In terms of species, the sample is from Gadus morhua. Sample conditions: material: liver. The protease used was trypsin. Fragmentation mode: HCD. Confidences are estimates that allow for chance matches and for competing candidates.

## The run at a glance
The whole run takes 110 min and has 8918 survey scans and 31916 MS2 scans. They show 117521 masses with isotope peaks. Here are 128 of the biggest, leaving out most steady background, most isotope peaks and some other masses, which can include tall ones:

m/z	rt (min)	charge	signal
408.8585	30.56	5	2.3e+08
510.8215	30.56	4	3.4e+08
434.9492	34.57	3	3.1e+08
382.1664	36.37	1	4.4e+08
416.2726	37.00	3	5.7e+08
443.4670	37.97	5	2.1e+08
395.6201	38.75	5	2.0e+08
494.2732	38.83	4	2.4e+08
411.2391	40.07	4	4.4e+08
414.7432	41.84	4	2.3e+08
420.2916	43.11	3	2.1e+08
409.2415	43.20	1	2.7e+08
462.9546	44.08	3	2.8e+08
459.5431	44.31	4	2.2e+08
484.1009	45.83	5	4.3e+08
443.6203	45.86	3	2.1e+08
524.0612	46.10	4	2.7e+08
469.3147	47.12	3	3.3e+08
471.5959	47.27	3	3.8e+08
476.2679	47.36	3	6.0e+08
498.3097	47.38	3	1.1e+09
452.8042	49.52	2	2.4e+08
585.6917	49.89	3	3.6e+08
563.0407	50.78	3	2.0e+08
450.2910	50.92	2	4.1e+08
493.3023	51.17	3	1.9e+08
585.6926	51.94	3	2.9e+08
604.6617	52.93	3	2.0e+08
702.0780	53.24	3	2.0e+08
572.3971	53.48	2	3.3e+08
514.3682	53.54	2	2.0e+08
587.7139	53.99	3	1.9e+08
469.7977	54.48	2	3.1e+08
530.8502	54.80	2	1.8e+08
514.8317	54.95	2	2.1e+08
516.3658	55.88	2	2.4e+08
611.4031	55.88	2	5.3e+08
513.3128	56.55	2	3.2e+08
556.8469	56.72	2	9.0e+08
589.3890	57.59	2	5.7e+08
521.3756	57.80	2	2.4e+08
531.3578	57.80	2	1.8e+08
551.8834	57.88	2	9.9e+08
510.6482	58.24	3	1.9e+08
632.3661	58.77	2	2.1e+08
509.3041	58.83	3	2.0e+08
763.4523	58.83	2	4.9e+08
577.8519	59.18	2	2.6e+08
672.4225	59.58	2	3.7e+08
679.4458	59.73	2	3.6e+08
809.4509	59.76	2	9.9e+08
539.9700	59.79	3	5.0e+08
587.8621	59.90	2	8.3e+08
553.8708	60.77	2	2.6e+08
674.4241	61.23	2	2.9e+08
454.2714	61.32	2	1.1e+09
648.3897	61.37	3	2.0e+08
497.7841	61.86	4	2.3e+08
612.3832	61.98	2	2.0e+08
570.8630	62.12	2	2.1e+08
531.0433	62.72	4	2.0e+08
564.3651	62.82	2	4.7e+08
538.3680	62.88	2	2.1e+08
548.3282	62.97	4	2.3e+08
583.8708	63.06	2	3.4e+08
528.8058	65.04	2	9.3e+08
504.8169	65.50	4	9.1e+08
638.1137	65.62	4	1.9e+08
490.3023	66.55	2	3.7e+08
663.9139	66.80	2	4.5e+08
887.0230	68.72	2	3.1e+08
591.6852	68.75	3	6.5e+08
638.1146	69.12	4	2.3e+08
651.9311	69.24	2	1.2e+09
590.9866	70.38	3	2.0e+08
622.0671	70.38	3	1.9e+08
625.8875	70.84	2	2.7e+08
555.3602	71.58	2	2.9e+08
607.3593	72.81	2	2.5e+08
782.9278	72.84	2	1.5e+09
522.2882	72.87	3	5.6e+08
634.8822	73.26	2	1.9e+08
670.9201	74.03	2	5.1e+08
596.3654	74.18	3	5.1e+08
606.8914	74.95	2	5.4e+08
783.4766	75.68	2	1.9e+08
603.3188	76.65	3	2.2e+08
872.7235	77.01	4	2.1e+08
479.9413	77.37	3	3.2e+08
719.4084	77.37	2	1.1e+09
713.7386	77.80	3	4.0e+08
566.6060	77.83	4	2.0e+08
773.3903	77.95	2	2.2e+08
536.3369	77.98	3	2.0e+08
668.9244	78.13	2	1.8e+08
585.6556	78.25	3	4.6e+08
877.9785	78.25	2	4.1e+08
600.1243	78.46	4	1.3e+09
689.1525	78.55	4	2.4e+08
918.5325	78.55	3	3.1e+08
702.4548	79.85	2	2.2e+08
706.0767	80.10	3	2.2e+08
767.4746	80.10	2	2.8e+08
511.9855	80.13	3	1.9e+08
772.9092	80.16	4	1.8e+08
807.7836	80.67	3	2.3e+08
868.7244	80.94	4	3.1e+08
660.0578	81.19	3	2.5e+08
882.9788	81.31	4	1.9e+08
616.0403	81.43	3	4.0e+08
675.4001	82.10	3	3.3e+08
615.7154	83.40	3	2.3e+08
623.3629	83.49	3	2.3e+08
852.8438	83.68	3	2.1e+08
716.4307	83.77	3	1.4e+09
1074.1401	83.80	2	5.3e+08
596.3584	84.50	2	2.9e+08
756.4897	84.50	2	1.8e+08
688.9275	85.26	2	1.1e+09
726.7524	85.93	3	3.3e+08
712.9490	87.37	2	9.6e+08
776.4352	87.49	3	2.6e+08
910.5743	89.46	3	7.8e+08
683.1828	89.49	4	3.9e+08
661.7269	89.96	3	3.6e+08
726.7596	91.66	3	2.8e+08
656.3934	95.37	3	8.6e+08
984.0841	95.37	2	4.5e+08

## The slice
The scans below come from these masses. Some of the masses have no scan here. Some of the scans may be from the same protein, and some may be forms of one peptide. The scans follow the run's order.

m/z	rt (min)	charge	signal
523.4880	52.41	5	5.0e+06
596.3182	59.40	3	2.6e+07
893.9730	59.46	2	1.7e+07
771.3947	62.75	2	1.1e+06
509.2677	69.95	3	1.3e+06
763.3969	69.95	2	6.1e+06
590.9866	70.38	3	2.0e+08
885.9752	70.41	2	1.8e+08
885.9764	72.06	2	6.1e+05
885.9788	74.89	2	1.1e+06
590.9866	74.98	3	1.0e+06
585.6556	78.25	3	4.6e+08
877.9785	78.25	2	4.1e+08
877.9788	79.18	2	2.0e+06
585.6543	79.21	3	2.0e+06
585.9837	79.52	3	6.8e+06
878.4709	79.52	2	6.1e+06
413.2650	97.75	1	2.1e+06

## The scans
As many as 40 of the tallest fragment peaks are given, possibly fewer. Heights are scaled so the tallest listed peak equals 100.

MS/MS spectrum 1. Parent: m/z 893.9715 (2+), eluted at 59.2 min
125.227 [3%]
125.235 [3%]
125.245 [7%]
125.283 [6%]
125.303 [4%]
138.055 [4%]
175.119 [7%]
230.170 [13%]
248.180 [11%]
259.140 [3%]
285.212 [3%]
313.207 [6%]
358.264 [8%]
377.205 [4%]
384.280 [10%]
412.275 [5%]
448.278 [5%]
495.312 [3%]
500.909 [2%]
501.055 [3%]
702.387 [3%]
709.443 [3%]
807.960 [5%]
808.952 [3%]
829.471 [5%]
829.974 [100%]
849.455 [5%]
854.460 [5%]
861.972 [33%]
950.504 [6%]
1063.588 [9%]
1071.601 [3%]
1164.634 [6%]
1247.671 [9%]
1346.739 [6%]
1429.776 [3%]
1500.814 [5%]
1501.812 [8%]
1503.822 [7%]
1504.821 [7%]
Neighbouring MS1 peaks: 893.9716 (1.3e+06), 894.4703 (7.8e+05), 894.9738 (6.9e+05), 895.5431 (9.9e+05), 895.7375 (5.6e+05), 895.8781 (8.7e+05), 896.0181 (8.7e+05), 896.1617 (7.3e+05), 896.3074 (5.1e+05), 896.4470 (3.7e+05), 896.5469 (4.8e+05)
Proposed sequence: [TMT6plex]-M[Oxidation]VM[Oxidation]TLTFGGIQATR
Chance of being right: 90%
Next best: -
Ion assignments: y1 175.12 | y7 702.39 | y8 849.46 | y9 950.50 | y10 1063.59 | y11 1164.63 | b1 377.21 | y2-17 259.14 | y12-64 1247.67 | y13-64 1346.74 | b2-64 412.28 | a2 448.28 | prec-64(2+) 861.97 | whole tag 230.17

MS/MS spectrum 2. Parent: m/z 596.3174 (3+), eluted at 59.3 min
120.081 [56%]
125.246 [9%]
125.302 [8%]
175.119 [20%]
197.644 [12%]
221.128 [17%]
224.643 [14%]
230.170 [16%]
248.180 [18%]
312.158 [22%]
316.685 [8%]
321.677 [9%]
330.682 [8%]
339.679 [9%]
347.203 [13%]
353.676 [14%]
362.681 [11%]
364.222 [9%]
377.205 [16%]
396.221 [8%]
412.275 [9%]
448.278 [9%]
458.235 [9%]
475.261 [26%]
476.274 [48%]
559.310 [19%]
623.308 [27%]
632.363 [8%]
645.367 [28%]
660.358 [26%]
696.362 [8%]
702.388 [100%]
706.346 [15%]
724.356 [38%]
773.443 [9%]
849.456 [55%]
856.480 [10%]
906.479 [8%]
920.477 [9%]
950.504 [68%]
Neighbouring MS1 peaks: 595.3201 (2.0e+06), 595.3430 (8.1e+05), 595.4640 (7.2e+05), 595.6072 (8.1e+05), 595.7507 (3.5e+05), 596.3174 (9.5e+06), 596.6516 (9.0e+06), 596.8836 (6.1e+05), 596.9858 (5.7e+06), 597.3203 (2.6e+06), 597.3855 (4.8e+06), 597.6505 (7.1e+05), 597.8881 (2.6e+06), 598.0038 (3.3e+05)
Same neutral mass as scan 1, in a different charge state and at about the same time. The peaks in common include scan 1's b1, y1, y7, y8 and y9.
Proposed sequence: [TMT6plex]-M[Oxidation]VM[Oxidation]TLTFGGIQATR
Chance of being right: 99%
Next best: -
Ion assignments: y1 175.12 | y3 347.20 | y4 475.26 | y6 645.37 | y7 702.39 | y8 849.46 | y9 950.50 | b1 377.21 | b2 476.27 | b3 623.31 | b4 724.36 | y4-17 458.24 | b2-64 412.28 | b3-64 559.31 | b4-64 660.36 | b4-18 706.35 | b5-64 773.44 | b6-18 920.48 | a2 448.28 | a4 696.36 | immonium F 120.08 | whole tag 230.17

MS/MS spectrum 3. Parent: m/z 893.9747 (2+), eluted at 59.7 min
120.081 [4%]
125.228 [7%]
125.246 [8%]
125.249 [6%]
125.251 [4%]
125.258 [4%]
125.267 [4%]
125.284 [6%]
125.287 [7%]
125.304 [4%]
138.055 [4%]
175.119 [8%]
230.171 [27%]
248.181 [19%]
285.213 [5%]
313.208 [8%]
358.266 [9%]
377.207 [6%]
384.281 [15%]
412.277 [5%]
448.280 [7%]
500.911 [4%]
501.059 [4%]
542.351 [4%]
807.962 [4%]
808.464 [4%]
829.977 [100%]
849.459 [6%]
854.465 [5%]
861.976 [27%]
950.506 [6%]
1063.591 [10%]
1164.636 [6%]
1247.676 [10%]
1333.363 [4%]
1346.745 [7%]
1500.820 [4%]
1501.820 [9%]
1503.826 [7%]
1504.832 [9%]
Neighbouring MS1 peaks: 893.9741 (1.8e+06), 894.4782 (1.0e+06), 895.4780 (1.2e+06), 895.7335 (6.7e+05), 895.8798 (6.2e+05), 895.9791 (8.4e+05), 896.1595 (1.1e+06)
The same neutral mass as scan 2, at another charge and at about the same time. The peaks in common include scan 2's b1, y1, y8 and y9.
Proposed sequence: [TMT6plex]-M[Oxidation]VM[Oxidation]TLTFGGIQATR
Chance of being right: 90%
Next best: -
Ion assignments: y1 175.12 | y8 849.46 | y9 950.51 | y10 1063.59 | y11 1164.64 | b1 377.21 | y12-64 1247.68 | y13-64 1346.75 | b2-64 412.28 | a2 448.28 | prec-64(2+) 861.98 | immonium F 120.08 | whole tag 230.17

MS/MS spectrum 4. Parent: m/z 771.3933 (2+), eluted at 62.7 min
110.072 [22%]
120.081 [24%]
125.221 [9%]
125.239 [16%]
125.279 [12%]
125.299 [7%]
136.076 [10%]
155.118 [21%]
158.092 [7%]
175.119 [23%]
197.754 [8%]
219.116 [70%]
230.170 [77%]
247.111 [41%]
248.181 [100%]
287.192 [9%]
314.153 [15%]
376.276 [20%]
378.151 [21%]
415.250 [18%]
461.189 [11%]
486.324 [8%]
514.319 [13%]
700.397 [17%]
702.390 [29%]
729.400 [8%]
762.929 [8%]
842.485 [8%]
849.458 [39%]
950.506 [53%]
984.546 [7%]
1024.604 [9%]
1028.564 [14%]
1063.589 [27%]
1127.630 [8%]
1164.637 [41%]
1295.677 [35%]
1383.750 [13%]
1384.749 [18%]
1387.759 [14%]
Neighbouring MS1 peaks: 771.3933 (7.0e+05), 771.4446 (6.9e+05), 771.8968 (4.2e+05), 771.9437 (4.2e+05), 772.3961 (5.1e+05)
Relative to scan 1, the neutral mass is about 245.16 Da lighter. Recurring here: scan 1's y1, y7, y8, y9, y10 and y11.
Proposed sequence: M[Oxidation]VMTLTFGGIQATR
Chance of being right: 99%
Next best: -
Ion assignments: y1 175.12 | y7 702.39 | y8 849.46 | y9 950.51 | y10 1063.59 | y11 1164.64 | y12 1295.68 | b2 247.11 | b3 378.15 | y1-17 158.09 | b3-64 314.15 | b4-18 461.19 | a2 219.12 | immonium F 120.08

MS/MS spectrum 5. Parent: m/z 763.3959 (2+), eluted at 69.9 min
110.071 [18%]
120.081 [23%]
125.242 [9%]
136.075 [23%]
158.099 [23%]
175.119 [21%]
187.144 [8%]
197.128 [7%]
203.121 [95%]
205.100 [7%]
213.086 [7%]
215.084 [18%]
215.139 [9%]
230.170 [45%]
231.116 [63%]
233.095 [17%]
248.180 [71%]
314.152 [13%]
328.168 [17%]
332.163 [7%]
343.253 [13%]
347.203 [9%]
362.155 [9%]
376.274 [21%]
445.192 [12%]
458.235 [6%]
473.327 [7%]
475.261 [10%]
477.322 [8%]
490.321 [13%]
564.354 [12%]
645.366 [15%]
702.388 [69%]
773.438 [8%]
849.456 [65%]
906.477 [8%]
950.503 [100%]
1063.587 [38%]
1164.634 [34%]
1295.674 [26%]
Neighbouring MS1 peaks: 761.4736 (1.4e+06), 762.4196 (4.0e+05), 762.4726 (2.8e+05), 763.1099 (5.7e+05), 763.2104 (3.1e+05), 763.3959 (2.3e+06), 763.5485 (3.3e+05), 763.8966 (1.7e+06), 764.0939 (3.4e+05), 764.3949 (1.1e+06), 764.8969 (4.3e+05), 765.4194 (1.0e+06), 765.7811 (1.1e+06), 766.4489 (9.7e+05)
Relative to scan 4, the neutral mass is about 15.99 Da lighter. Recurring here: scan 4's y1, y7, y8, y9, y10, y11 and y12. Moved by the same mass: scan 4's b2 to 231.12, b3 to 362.16.
Proposed sequence: MVMTLTFGGIQATR
Chance of being right: 99%
Next best: -
Ion assignments: y1 175.12 | y3 347.20 | y4 475.26 | y6 645.37 | y7 702.39 | y8 849.46 | y9 950.50 | y10 1063.59 | y11 1164.63 | y12 1295.67 | b2 231.12 | b3 362.16 | y4-17 458.24 | b4-18 445.19 | a2 203.12 | internal TL-28 187.14 | internal TL-18 197.13 | internal MT-28 205.10 | internal MT-18 215.08 | internal TL 215.14 | internal MT 233.10 | internal VMT-18 314.15 | internal VMT 332.16 | immonium F 120.08

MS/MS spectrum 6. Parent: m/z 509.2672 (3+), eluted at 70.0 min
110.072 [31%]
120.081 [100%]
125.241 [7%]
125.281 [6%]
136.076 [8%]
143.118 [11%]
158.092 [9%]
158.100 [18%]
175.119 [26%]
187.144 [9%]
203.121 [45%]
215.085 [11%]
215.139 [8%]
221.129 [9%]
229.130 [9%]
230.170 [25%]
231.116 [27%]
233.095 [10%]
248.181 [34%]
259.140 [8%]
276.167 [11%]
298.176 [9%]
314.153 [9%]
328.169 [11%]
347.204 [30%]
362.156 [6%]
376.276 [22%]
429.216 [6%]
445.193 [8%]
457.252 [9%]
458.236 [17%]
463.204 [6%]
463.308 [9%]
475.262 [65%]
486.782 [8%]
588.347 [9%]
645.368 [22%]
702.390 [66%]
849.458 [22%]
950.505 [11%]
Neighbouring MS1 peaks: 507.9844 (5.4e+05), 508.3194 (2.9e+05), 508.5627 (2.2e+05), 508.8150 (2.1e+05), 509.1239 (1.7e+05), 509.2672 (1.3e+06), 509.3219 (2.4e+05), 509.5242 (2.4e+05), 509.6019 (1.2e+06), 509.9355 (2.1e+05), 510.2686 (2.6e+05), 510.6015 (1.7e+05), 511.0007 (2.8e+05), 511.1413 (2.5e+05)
Same neutral mass as scan 5, in a different charge state and at about the same time. Shared peaks include scan 5's b3, y1, y3, y4, y6, y7, y8 and y9.
Proposed sequence: MVMTLTFGGIQATR
Chance of being right: 99%
Next best: -
Ion assignments: y1 175.12 | y2 276.17 | y3 347.20 | y4 475.26 | y5 588.35 | y6 645.37 | y7 702.39 | y8 849.46 | y9 950.51 | b2 231.12 | b3 362.16 | b4 463.20 | y1-17 158.09 | y2-17 259.14 | y4-18 457.25 | y4-17 458.24 | y4-18(2+) 229.13 | b4-18 445.19 | a2 203.12 | internal TL-28 187.14 | internal MT-18 215.09 | internal TL 215.14 | internal MT 233.10 | immonium F 120.08

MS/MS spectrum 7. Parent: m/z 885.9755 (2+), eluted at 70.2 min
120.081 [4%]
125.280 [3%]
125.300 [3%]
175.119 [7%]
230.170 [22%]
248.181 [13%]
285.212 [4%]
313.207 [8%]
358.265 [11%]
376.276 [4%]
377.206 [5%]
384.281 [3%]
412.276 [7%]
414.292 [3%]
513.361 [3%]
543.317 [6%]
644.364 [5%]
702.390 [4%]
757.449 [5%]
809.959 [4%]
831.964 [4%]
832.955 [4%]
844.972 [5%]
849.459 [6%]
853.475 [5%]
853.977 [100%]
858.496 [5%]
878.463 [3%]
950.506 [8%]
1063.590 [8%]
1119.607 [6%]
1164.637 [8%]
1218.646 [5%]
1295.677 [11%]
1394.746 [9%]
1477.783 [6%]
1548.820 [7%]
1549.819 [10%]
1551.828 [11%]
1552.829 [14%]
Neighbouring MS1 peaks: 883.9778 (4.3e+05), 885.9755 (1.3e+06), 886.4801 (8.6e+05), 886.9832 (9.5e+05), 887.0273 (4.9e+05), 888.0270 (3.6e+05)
Relative to scan 1, the neutral mass is about 15.99 Da lighter. Shared peaks include that scan's b1, y1, y7, y8, y9, y10 and y11.
Proposed sequence: [TMT6plex]-M[Oxidation]VMTLTFGGIQATR
Chance of being right: 99%
Next best: -
Ion assignments: y1 175.12 | y7 702.39 | y8 849.46 | y9 950.51 | y10 1063.59 | y11 1164.64 | y12 1295.68 | y13 1394.75 | b1 377.21 | b2-64 412.28 | b3-64 543.32 | b4-64 644.36 | b5-64 757.45 | b6-64 858.50 | b9-64 1119.61 | b12-18 1477.78 | prec-64(2+) 853.98 | immonium F 120.08 | whole tag 230.17

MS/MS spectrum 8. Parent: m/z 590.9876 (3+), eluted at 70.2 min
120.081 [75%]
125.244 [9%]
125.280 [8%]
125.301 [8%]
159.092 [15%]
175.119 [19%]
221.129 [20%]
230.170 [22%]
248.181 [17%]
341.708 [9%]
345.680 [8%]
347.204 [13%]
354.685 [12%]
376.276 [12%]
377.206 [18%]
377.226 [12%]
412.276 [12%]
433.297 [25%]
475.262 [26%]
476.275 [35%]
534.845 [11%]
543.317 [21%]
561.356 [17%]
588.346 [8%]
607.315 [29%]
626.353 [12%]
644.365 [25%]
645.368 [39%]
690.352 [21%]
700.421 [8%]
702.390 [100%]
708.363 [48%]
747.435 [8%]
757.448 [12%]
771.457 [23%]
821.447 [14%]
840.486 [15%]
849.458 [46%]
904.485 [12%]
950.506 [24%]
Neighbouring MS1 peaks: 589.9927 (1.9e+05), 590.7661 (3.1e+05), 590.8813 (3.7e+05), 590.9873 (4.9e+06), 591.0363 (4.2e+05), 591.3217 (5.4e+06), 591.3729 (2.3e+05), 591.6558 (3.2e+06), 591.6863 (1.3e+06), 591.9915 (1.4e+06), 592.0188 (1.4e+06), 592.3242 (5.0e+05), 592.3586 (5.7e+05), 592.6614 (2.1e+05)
The same neutral mass as scan 7, in a different charge state and at about the same time. Shared peaks include that scan's b1, y1, y7, y8 and y9.
Proposed sequence: [TMT6plex]-M[Oxidation]VMTLTFGGIQATR
Chance of being right: 99%
Next best: -
Ion assignments: y1 175.12 | y3 347.20 | y4 475.26 | y5 588.35 | y6 645.37 | y7 702.39 | y8 849.46 | y9 950.51 | b1 377.21 | b2 476.28 | b3 607.32 | b4 708.36 | b5 821.45 | b2-64 412.28 | b3-64 543.32 | b4-64 644.37 | b4-18 690.35 | b5-64 757.45 | b6-18 904.49 | immonium F 120.08 | whole tag 230.17
Probable co-eluting peptide: [TMT6plex]-ALQASALAAWQGK[TMT6plex] (3+, m/z 591.69): y1 376.28 | y2 433.30 | y3 561.36 | b5 700.42 | y4 747.44 | b6 771.46

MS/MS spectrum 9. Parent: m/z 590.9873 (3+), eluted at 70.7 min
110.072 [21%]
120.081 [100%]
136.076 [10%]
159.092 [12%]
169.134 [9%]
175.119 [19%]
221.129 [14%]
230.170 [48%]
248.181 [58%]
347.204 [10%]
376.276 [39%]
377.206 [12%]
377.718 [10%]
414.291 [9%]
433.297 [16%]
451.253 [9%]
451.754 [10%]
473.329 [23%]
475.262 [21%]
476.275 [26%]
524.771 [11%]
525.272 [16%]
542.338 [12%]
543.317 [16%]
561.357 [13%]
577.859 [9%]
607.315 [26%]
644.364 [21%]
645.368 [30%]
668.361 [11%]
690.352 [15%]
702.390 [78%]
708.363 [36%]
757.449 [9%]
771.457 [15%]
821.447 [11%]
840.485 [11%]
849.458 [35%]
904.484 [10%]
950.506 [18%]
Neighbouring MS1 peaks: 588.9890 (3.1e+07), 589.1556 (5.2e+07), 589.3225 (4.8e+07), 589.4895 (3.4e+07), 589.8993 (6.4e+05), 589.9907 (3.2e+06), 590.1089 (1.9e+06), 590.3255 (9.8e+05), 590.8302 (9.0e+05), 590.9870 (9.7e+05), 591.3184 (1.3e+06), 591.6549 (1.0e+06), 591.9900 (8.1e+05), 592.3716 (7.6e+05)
The same precursor as scan 8. Recurring here: that scan's b5, y1, y3, y4, y6, y7, y8 and y9.
Proposed sequence: [TMT6plex]-M[Oxidation]VMTLTFGGIQATR
Chance of being right: 99%
Next best: -
Ion assignments: y1 175.12 | y3 347.20 | y4 475.26 | y6 645.37 | y7 702.39 | y8 849.46 | y9 950.51 | b1 377.21 | b2 476.28 | b3 607.32 | b4 708.36 | b5 821.45 | b3-64 543.32 | b4-64 644.36 | b4-18 690.35 | b5-64 757.45 | b6-18 904.48 | immonium F 120.08 | whole tag 230.17

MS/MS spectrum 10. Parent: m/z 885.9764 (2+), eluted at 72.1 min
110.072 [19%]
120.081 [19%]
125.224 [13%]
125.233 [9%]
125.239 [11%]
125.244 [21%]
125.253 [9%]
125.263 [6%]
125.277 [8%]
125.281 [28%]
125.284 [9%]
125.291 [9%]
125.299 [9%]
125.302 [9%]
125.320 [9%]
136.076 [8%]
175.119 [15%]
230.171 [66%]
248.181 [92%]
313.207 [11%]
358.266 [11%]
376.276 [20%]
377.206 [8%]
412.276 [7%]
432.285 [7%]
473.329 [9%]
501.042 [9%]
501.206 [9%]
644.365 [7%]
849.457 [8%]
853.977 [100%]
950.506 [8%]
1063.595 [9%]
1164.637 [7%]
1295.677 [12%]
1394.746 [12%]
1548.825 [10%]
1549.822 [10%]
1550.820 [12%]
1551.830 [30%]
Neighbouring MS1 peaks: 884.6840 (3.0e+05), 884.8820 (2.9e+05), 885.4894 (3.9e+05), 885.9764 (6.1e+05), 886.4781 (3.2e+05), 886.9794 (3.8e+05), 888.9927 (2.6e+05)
Same precursor as scan 7, but 2 min later. Shared peaks include that scan's b1, y1, y8, y9, y10, y11, y12 and y13.
Proposed sequence: [TMT6plex]-M[Oxidation]VMTLTFGGIQATR
Chance of being right: 90%
Next best: -
Ion assignments: y1 175.12 | y8 849.46 | y9 950.51 | y10 1063.60 | y11 1164.64 | y12 1295.68 | y13 1394.75 | b1 377.21 | b2-64 412.28 | b4-64 644.37 | prec-64(2+) 853.98 | immonium F 120.08 | whole tag 230.17

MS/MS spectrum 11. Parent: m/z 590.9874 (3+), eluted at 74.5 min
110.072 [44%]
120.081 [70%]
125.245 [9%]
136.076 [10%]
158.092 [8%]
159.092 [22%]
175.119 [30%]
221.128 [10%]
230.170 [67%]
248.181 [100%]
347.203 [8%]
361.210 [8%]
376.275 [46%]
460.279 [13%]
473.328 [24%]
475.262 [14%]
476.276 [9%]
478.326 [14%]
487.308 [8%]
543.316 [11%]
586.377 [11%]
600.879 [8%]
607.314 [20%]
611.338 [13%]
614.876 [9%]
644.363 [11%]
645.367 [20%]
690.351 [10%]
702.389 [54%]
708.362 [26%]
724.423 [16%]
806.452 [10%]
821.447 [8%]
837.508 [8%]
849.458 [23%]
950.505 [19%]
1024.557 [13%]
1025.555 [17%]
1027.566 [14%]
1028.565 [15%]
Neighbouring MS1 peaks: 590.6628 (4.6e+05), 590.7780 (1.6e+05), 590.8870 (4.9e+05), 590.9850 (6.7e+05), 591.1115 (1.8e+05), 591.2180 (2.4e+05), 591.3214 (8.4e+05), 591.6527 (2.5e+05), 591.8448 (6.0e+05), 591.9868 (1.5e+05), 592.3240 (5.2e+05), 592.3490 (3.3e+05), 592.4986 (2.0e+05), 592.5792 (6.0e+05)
The same precursor as scan 9, but 4 min later. A modification may sit on another residue here, which would move the fragments between the two sites. The peaks in common include scan 9's b5, y1, y3, y4, y6, y7, y8 and y9.
Proposed sequence: [TMT6plex]-MVM[Oxidation]TLTFGGIQATR
Chance of being right: 95%
Next best: -
Ion assignments: y1 175.12 | y3 347.20 | y4 475.26 | y6 645.37 | y7 702.39 | y8 849.46 | y9 950.51 | b1 361.21 | b2 460.28 | b3 607.31 | b4 708.36 | b5 821.45 | y1-17 158.09 | b3-64 543.32 | b4-64 644.36 | b4-18 690.35 | immonium F 120.08 | whole tag 230.17

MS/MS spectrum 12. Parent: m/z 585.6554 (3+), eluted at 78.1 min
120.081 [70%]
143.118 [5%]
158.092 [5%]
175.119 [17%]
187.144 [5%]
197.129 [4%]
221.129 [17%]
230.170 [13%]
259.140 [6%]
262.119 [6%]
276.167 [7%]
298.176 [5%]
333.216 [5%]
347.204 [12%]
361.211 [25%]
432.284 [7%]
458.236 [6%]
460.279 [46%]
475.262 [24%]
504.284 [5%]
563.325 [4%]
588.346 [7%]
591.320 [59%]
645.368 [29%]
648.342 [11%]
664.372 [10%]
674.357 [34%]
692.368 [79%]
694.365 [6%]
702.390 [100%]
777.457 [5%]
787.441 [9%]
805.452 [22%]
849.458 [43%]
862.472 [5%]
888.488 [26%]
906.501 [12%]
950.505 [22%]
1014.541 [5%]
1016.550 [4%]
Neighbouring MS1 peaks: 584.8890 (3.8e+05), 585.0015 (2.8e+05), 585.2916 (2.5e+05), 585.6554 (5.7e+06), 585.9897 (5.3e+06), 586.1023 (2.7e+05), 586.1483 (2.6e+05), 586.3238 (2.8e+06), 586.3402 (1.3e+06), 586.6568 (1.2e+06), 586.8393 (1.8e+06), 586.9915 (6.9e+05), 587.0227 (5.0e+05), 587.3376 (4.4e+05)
Against scan 6, this peptide measures about 229.16 Da heavier. Recurring here: scan 6's y2, y3, y4, y5, y6, y7, y8 and y9. Shifted by that mass: scan 6's b2 to 460.28, b3 to 591.32, b4 to 692.37.
Proposed sequence: [TMT6plex]-MVMTLTFGGIQATR
Chance of being right: 99%
Next best: -
Ion assignments: y1 175.12 | y2 276.17 | y3 347.20 | y4 475.26 | y5 588.35 | y6 645.37 | y7 702.39 | y8 849.46 | y9 950.51 | y12(2+) 648.34 | b1 361.21 | b2 460.28 | b3 591.32 | b4 692.37 | b5 805.45 | b6 906.50 | y1-17 158.09 | y2-17 259.14 | y4-17 458.24 | b4-18 674.36 | b5-18 787.44 | b6-18 888.49 | a1 333.22 | a2 432.28 | a3 563.33 | a4 664.37 | a5 777.46 | internal FGG 262.12 | immonium F 120.08 | whole tag 230.17

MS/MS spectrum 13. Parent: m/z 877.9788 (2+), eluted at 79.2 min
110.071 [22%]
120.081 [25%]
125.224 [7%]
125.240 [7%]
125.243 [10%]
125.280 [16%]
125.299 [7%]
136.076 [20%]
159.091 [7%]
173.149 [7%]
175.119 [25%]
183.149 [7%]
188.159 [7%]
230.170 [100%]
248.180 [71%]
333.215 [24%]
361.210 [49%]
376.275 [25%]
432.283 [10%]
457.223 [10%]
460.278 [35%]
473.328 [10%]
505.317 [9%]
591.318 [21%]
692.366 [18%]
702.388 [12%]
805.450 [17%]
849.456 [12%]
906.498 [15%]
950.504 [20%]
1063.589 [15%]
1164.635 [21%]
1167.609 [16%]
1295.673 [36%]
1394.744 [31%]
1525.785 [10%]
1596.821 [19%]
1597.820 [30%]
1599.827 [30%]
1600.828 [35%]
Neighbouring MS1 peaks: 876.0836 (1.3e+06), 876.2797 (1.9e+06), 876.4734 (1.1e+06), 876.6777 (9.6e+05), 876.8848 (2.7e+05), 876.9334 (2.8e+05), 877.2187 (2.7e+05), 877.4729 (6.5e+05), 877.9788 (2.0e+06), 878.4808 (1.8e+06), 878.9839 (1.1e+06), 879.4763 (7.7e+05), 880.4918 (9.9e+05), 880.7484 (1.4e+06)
Same neutral mass as scan 12, in a different charge state. Shared peaks include scan 12's b3, b4, b5, b6, y1, y7, y8 and y9.
Proposed sequence: [TMT6plex]-MVMTLTFGGIQATR
Chance of being right: 99%
Next best: -
Ion assignments: y1 175.12 | y7 702.39 | y8 849.46 | y9 950.50 | y10 1063.59 | y11 1164.64 | y12 1295.67 | y13 1394.74 | b1 361.21 | b2 460.28 | b3 591.32 | b4 692.37 | b5 805.45 | b6 906.50 | b9 1167.61 | a1 333.22 | a2 432.28 | immonium F 120.08 | whole tag 230.17

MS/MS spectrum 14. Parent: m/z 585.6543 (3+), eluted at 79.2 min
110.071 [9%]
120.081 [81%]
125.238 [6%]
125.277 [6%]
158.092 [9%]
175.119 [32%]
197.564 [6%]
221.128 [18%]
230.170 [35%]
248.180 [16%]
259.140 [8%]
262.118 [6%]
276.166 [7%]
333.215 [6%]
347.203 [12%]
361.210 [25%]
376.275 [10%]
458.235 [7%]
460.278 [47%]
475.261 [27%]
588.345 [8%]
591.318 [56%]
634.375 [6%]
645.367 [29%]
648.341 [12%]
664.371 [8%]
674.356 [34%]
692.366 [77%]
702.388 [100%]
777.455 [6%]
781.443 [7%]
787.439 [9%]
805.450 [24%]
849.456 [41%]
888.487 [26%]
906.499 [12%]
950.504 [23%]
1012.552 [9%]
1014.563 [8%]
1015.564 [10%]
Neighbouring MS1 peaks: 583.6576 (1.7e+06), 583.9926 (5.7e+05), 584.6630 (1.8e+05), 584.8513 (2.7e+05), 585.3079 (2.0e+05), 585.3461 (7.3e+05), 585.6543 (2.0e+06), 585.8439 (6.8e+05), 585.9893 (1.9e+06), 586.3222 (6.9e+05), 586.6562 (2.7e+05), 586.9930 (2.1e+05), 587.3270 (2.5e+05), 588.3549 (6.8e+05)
Same neutral mass as scan 13, at another charge and at about the same time. Recurring here: scan 13's b3, b4, b5, b6, y1, y7, y8 and y9.
Proposed sequence: [TMT6plex]-MVMTLTFGGIQATR
Chance of being right: 99%
Next best: -
Ion assignments: y1 175.12 | y2 276.17 | y3 347.20 | y4 475.26 | y5 588.35 | y6 645.37 | y7 702.39 | y8 849.46 | y9 950.50 | y12(2+) 648.34 | b1 361.21 | b2 460.28 | b3 591.32 | b4 692.37 | b5 805.45 | b6 906.50 | y1-17 158.09 | y2-17 259.14 | y4-17 458.24 | b4-18 674.36 | b5-18 787.44 | b6-18 888.49 | a1 333.22 | a4 664.37 | a5 777.46 | internal FGG 262.12 | immonium F 120.08 | whole tag 230.17

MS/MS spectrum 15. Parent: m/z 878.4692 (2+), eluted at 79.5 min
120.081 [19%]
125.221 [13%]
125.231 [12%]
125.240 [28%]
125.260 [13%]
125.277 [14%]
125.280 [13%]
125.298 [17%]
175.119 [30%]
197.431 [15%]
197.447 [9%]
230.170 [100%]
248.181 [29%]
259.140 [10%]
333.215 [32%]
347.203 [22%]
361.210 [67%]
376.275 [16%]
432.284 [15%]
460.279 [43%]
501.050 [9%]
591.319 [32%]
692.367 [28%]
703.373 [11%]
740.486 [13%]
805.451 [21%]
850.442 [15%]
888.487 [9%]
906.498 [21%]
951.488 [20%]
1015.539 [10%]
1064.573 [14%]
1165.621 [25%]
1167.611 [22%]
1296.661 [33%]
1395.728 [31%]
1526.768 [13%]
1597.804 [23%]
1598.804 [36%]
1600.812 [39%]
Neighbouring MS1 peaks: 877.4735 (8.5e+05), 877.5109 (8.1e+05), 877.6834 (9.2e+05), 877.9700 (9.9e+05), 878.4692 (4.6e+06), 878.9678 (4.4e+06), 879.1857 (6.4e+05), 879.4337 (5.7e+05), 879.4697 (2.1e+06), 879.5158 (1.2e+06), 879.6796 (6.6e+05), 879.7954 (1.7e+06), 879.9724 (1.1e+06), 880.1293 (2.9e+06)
Against scan 12, this peptide measures about 0.98 Da heavier. Recurring here: that scan's b1, b2, b3, b4, b5, b6, y1 and y3. Shifted by that mass: scan 12's y7 to 703.37, y8 to 850.44, y9 to 951.49.
Proposed sequence: [TMT6plex]-MVMTLTFGGIQ[Deamidated]ATR
Chance of being right: 98%
Next best: -
Ion assignments: y1 175.12 | y3 347.20 | y7 703.37 | y8 850.44 | y9 951.49 | y10 1064.57 | y11 1165.62 | y12 1296.66 | y13 1395.73 | b1 361.21 | b2 460.28 | b3 591.32 | b4 692.37 | b5 805.45 | b6 906.50 | b9 1167.61 | y2-17 259.14 | b6-18 888.49 | a1 333.22 | a2 432.28 | immonium F 120.08 | whole tag 230.17

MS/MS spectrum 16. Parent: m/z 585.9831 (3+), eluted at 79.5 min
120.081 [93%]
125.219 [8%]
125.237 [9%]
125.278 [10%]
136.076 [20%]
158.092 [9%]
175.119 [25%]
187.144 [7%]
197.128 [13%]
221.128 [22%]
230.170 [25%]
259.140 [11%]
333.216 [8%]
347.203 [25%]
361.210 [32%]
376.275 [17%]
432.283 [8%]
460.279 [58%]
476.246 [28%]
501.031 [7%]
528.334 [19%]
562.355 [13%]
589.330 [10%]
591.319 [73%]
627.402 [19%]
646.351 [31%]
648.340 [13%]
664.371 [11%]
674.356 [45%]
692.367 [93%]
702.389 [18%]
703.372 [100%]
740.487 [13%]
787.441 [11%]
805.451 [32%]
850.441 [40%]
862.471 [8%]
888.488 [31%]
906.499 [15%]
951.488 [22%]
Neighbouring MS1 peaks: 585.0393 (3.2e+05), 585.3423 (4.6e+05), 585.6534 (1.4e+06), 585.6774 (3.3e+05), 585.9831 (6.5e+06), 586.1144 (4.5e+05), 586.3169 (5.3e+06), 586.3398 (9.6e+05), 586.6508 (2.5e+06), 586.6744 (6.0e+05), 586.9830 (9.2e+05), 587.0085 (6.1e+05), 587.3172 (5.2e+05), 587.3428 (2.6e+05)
Same neutral mass as scan 15, in a different charge state and at about the same time. Recurring here: scan 15's b4, b5, b6, y1, y3, y7, y8 and y9.
Proposed sequence: [TMT6plex]-MVMTLTFGGIQ[Deamidated]ATR
Chance of being right: 99%
Next best: -
Ion assignments: y1 175.12 | y3 347.20 | y4 476.25 | y5 589.33 | y6 646.35 | y7 703.37 | y8 850.44 | y9 951.49 | b1 361.21 | b2 460.28 | b3 591.32 | b4 692.37 | b5 805.45 | b6 906.50 | y1-17 158.09 | y2-17 259.14 | b4-18 674.36 | b5-18 787.44 | b6-18 888.49 | a1 333.22 | a2 432.28 | a4 664.37 | immonium F 120.08 | whole tag 230.17

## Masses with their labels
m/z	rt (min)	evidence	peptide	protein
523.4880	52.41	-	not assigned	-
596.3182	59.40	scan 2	[TMT6plex]-M[Oxidation]VM[Oxidation]TLTFGGIQATR	fabp7a
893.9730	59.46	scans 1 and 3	[TMT6plex]-M[Oxidation]VM[Oxidation]TLTFGGIQATR	fabp7a
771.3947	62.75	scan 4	M[Oxidation]VMTLTFGGIQATR	fabp7a
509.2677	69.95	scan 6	MVMTLTFGGIQATR	fabp7a
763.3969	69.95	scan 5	MVMTLTFGGIQATR	fabp7a
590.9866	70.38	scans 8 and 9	[TMT6plex]-M[Oxidation]VMTLTFGGIQATR	fabp7a
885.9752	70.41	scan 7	[TMT6plex]-M[Oxidation]VMTLTFGGIQATR	fabp7a
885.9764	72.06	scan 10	[TMT6plex]-M[Oxidation]VMTLTFGGIQATR	fabp7a
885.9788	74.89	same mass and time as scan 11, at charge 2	[TMT6plex]-MVM[Oxidation]TLTFGGIQATR	fabp7a
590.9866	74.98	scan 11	[TMT6plex]-MVM[Oxidation]TLTFGGIQATR	fabp7a
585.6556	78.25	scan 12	[TMT6plex]-MVMTLTFGGIQATR	fabp7a
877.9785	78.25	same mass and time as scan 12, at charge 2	[TMT6plex]-MVMTLTFGGIQATR	fabp7a
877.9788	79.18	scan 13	[TMT6plex]-MVMTLTFGGIQATR	fabp7a
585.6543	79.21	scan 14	[TMT6plex]-MVMTLTFGGIQATR	fabp7a
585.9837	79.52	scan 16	[TMT6plex]-MVMTLTFGGIQ[Deamidated]ATR	fabp7a
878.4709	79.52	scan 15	[TMT6plex]-MVMTLTFGGIQ[Deamidated]ATR	fabp7a
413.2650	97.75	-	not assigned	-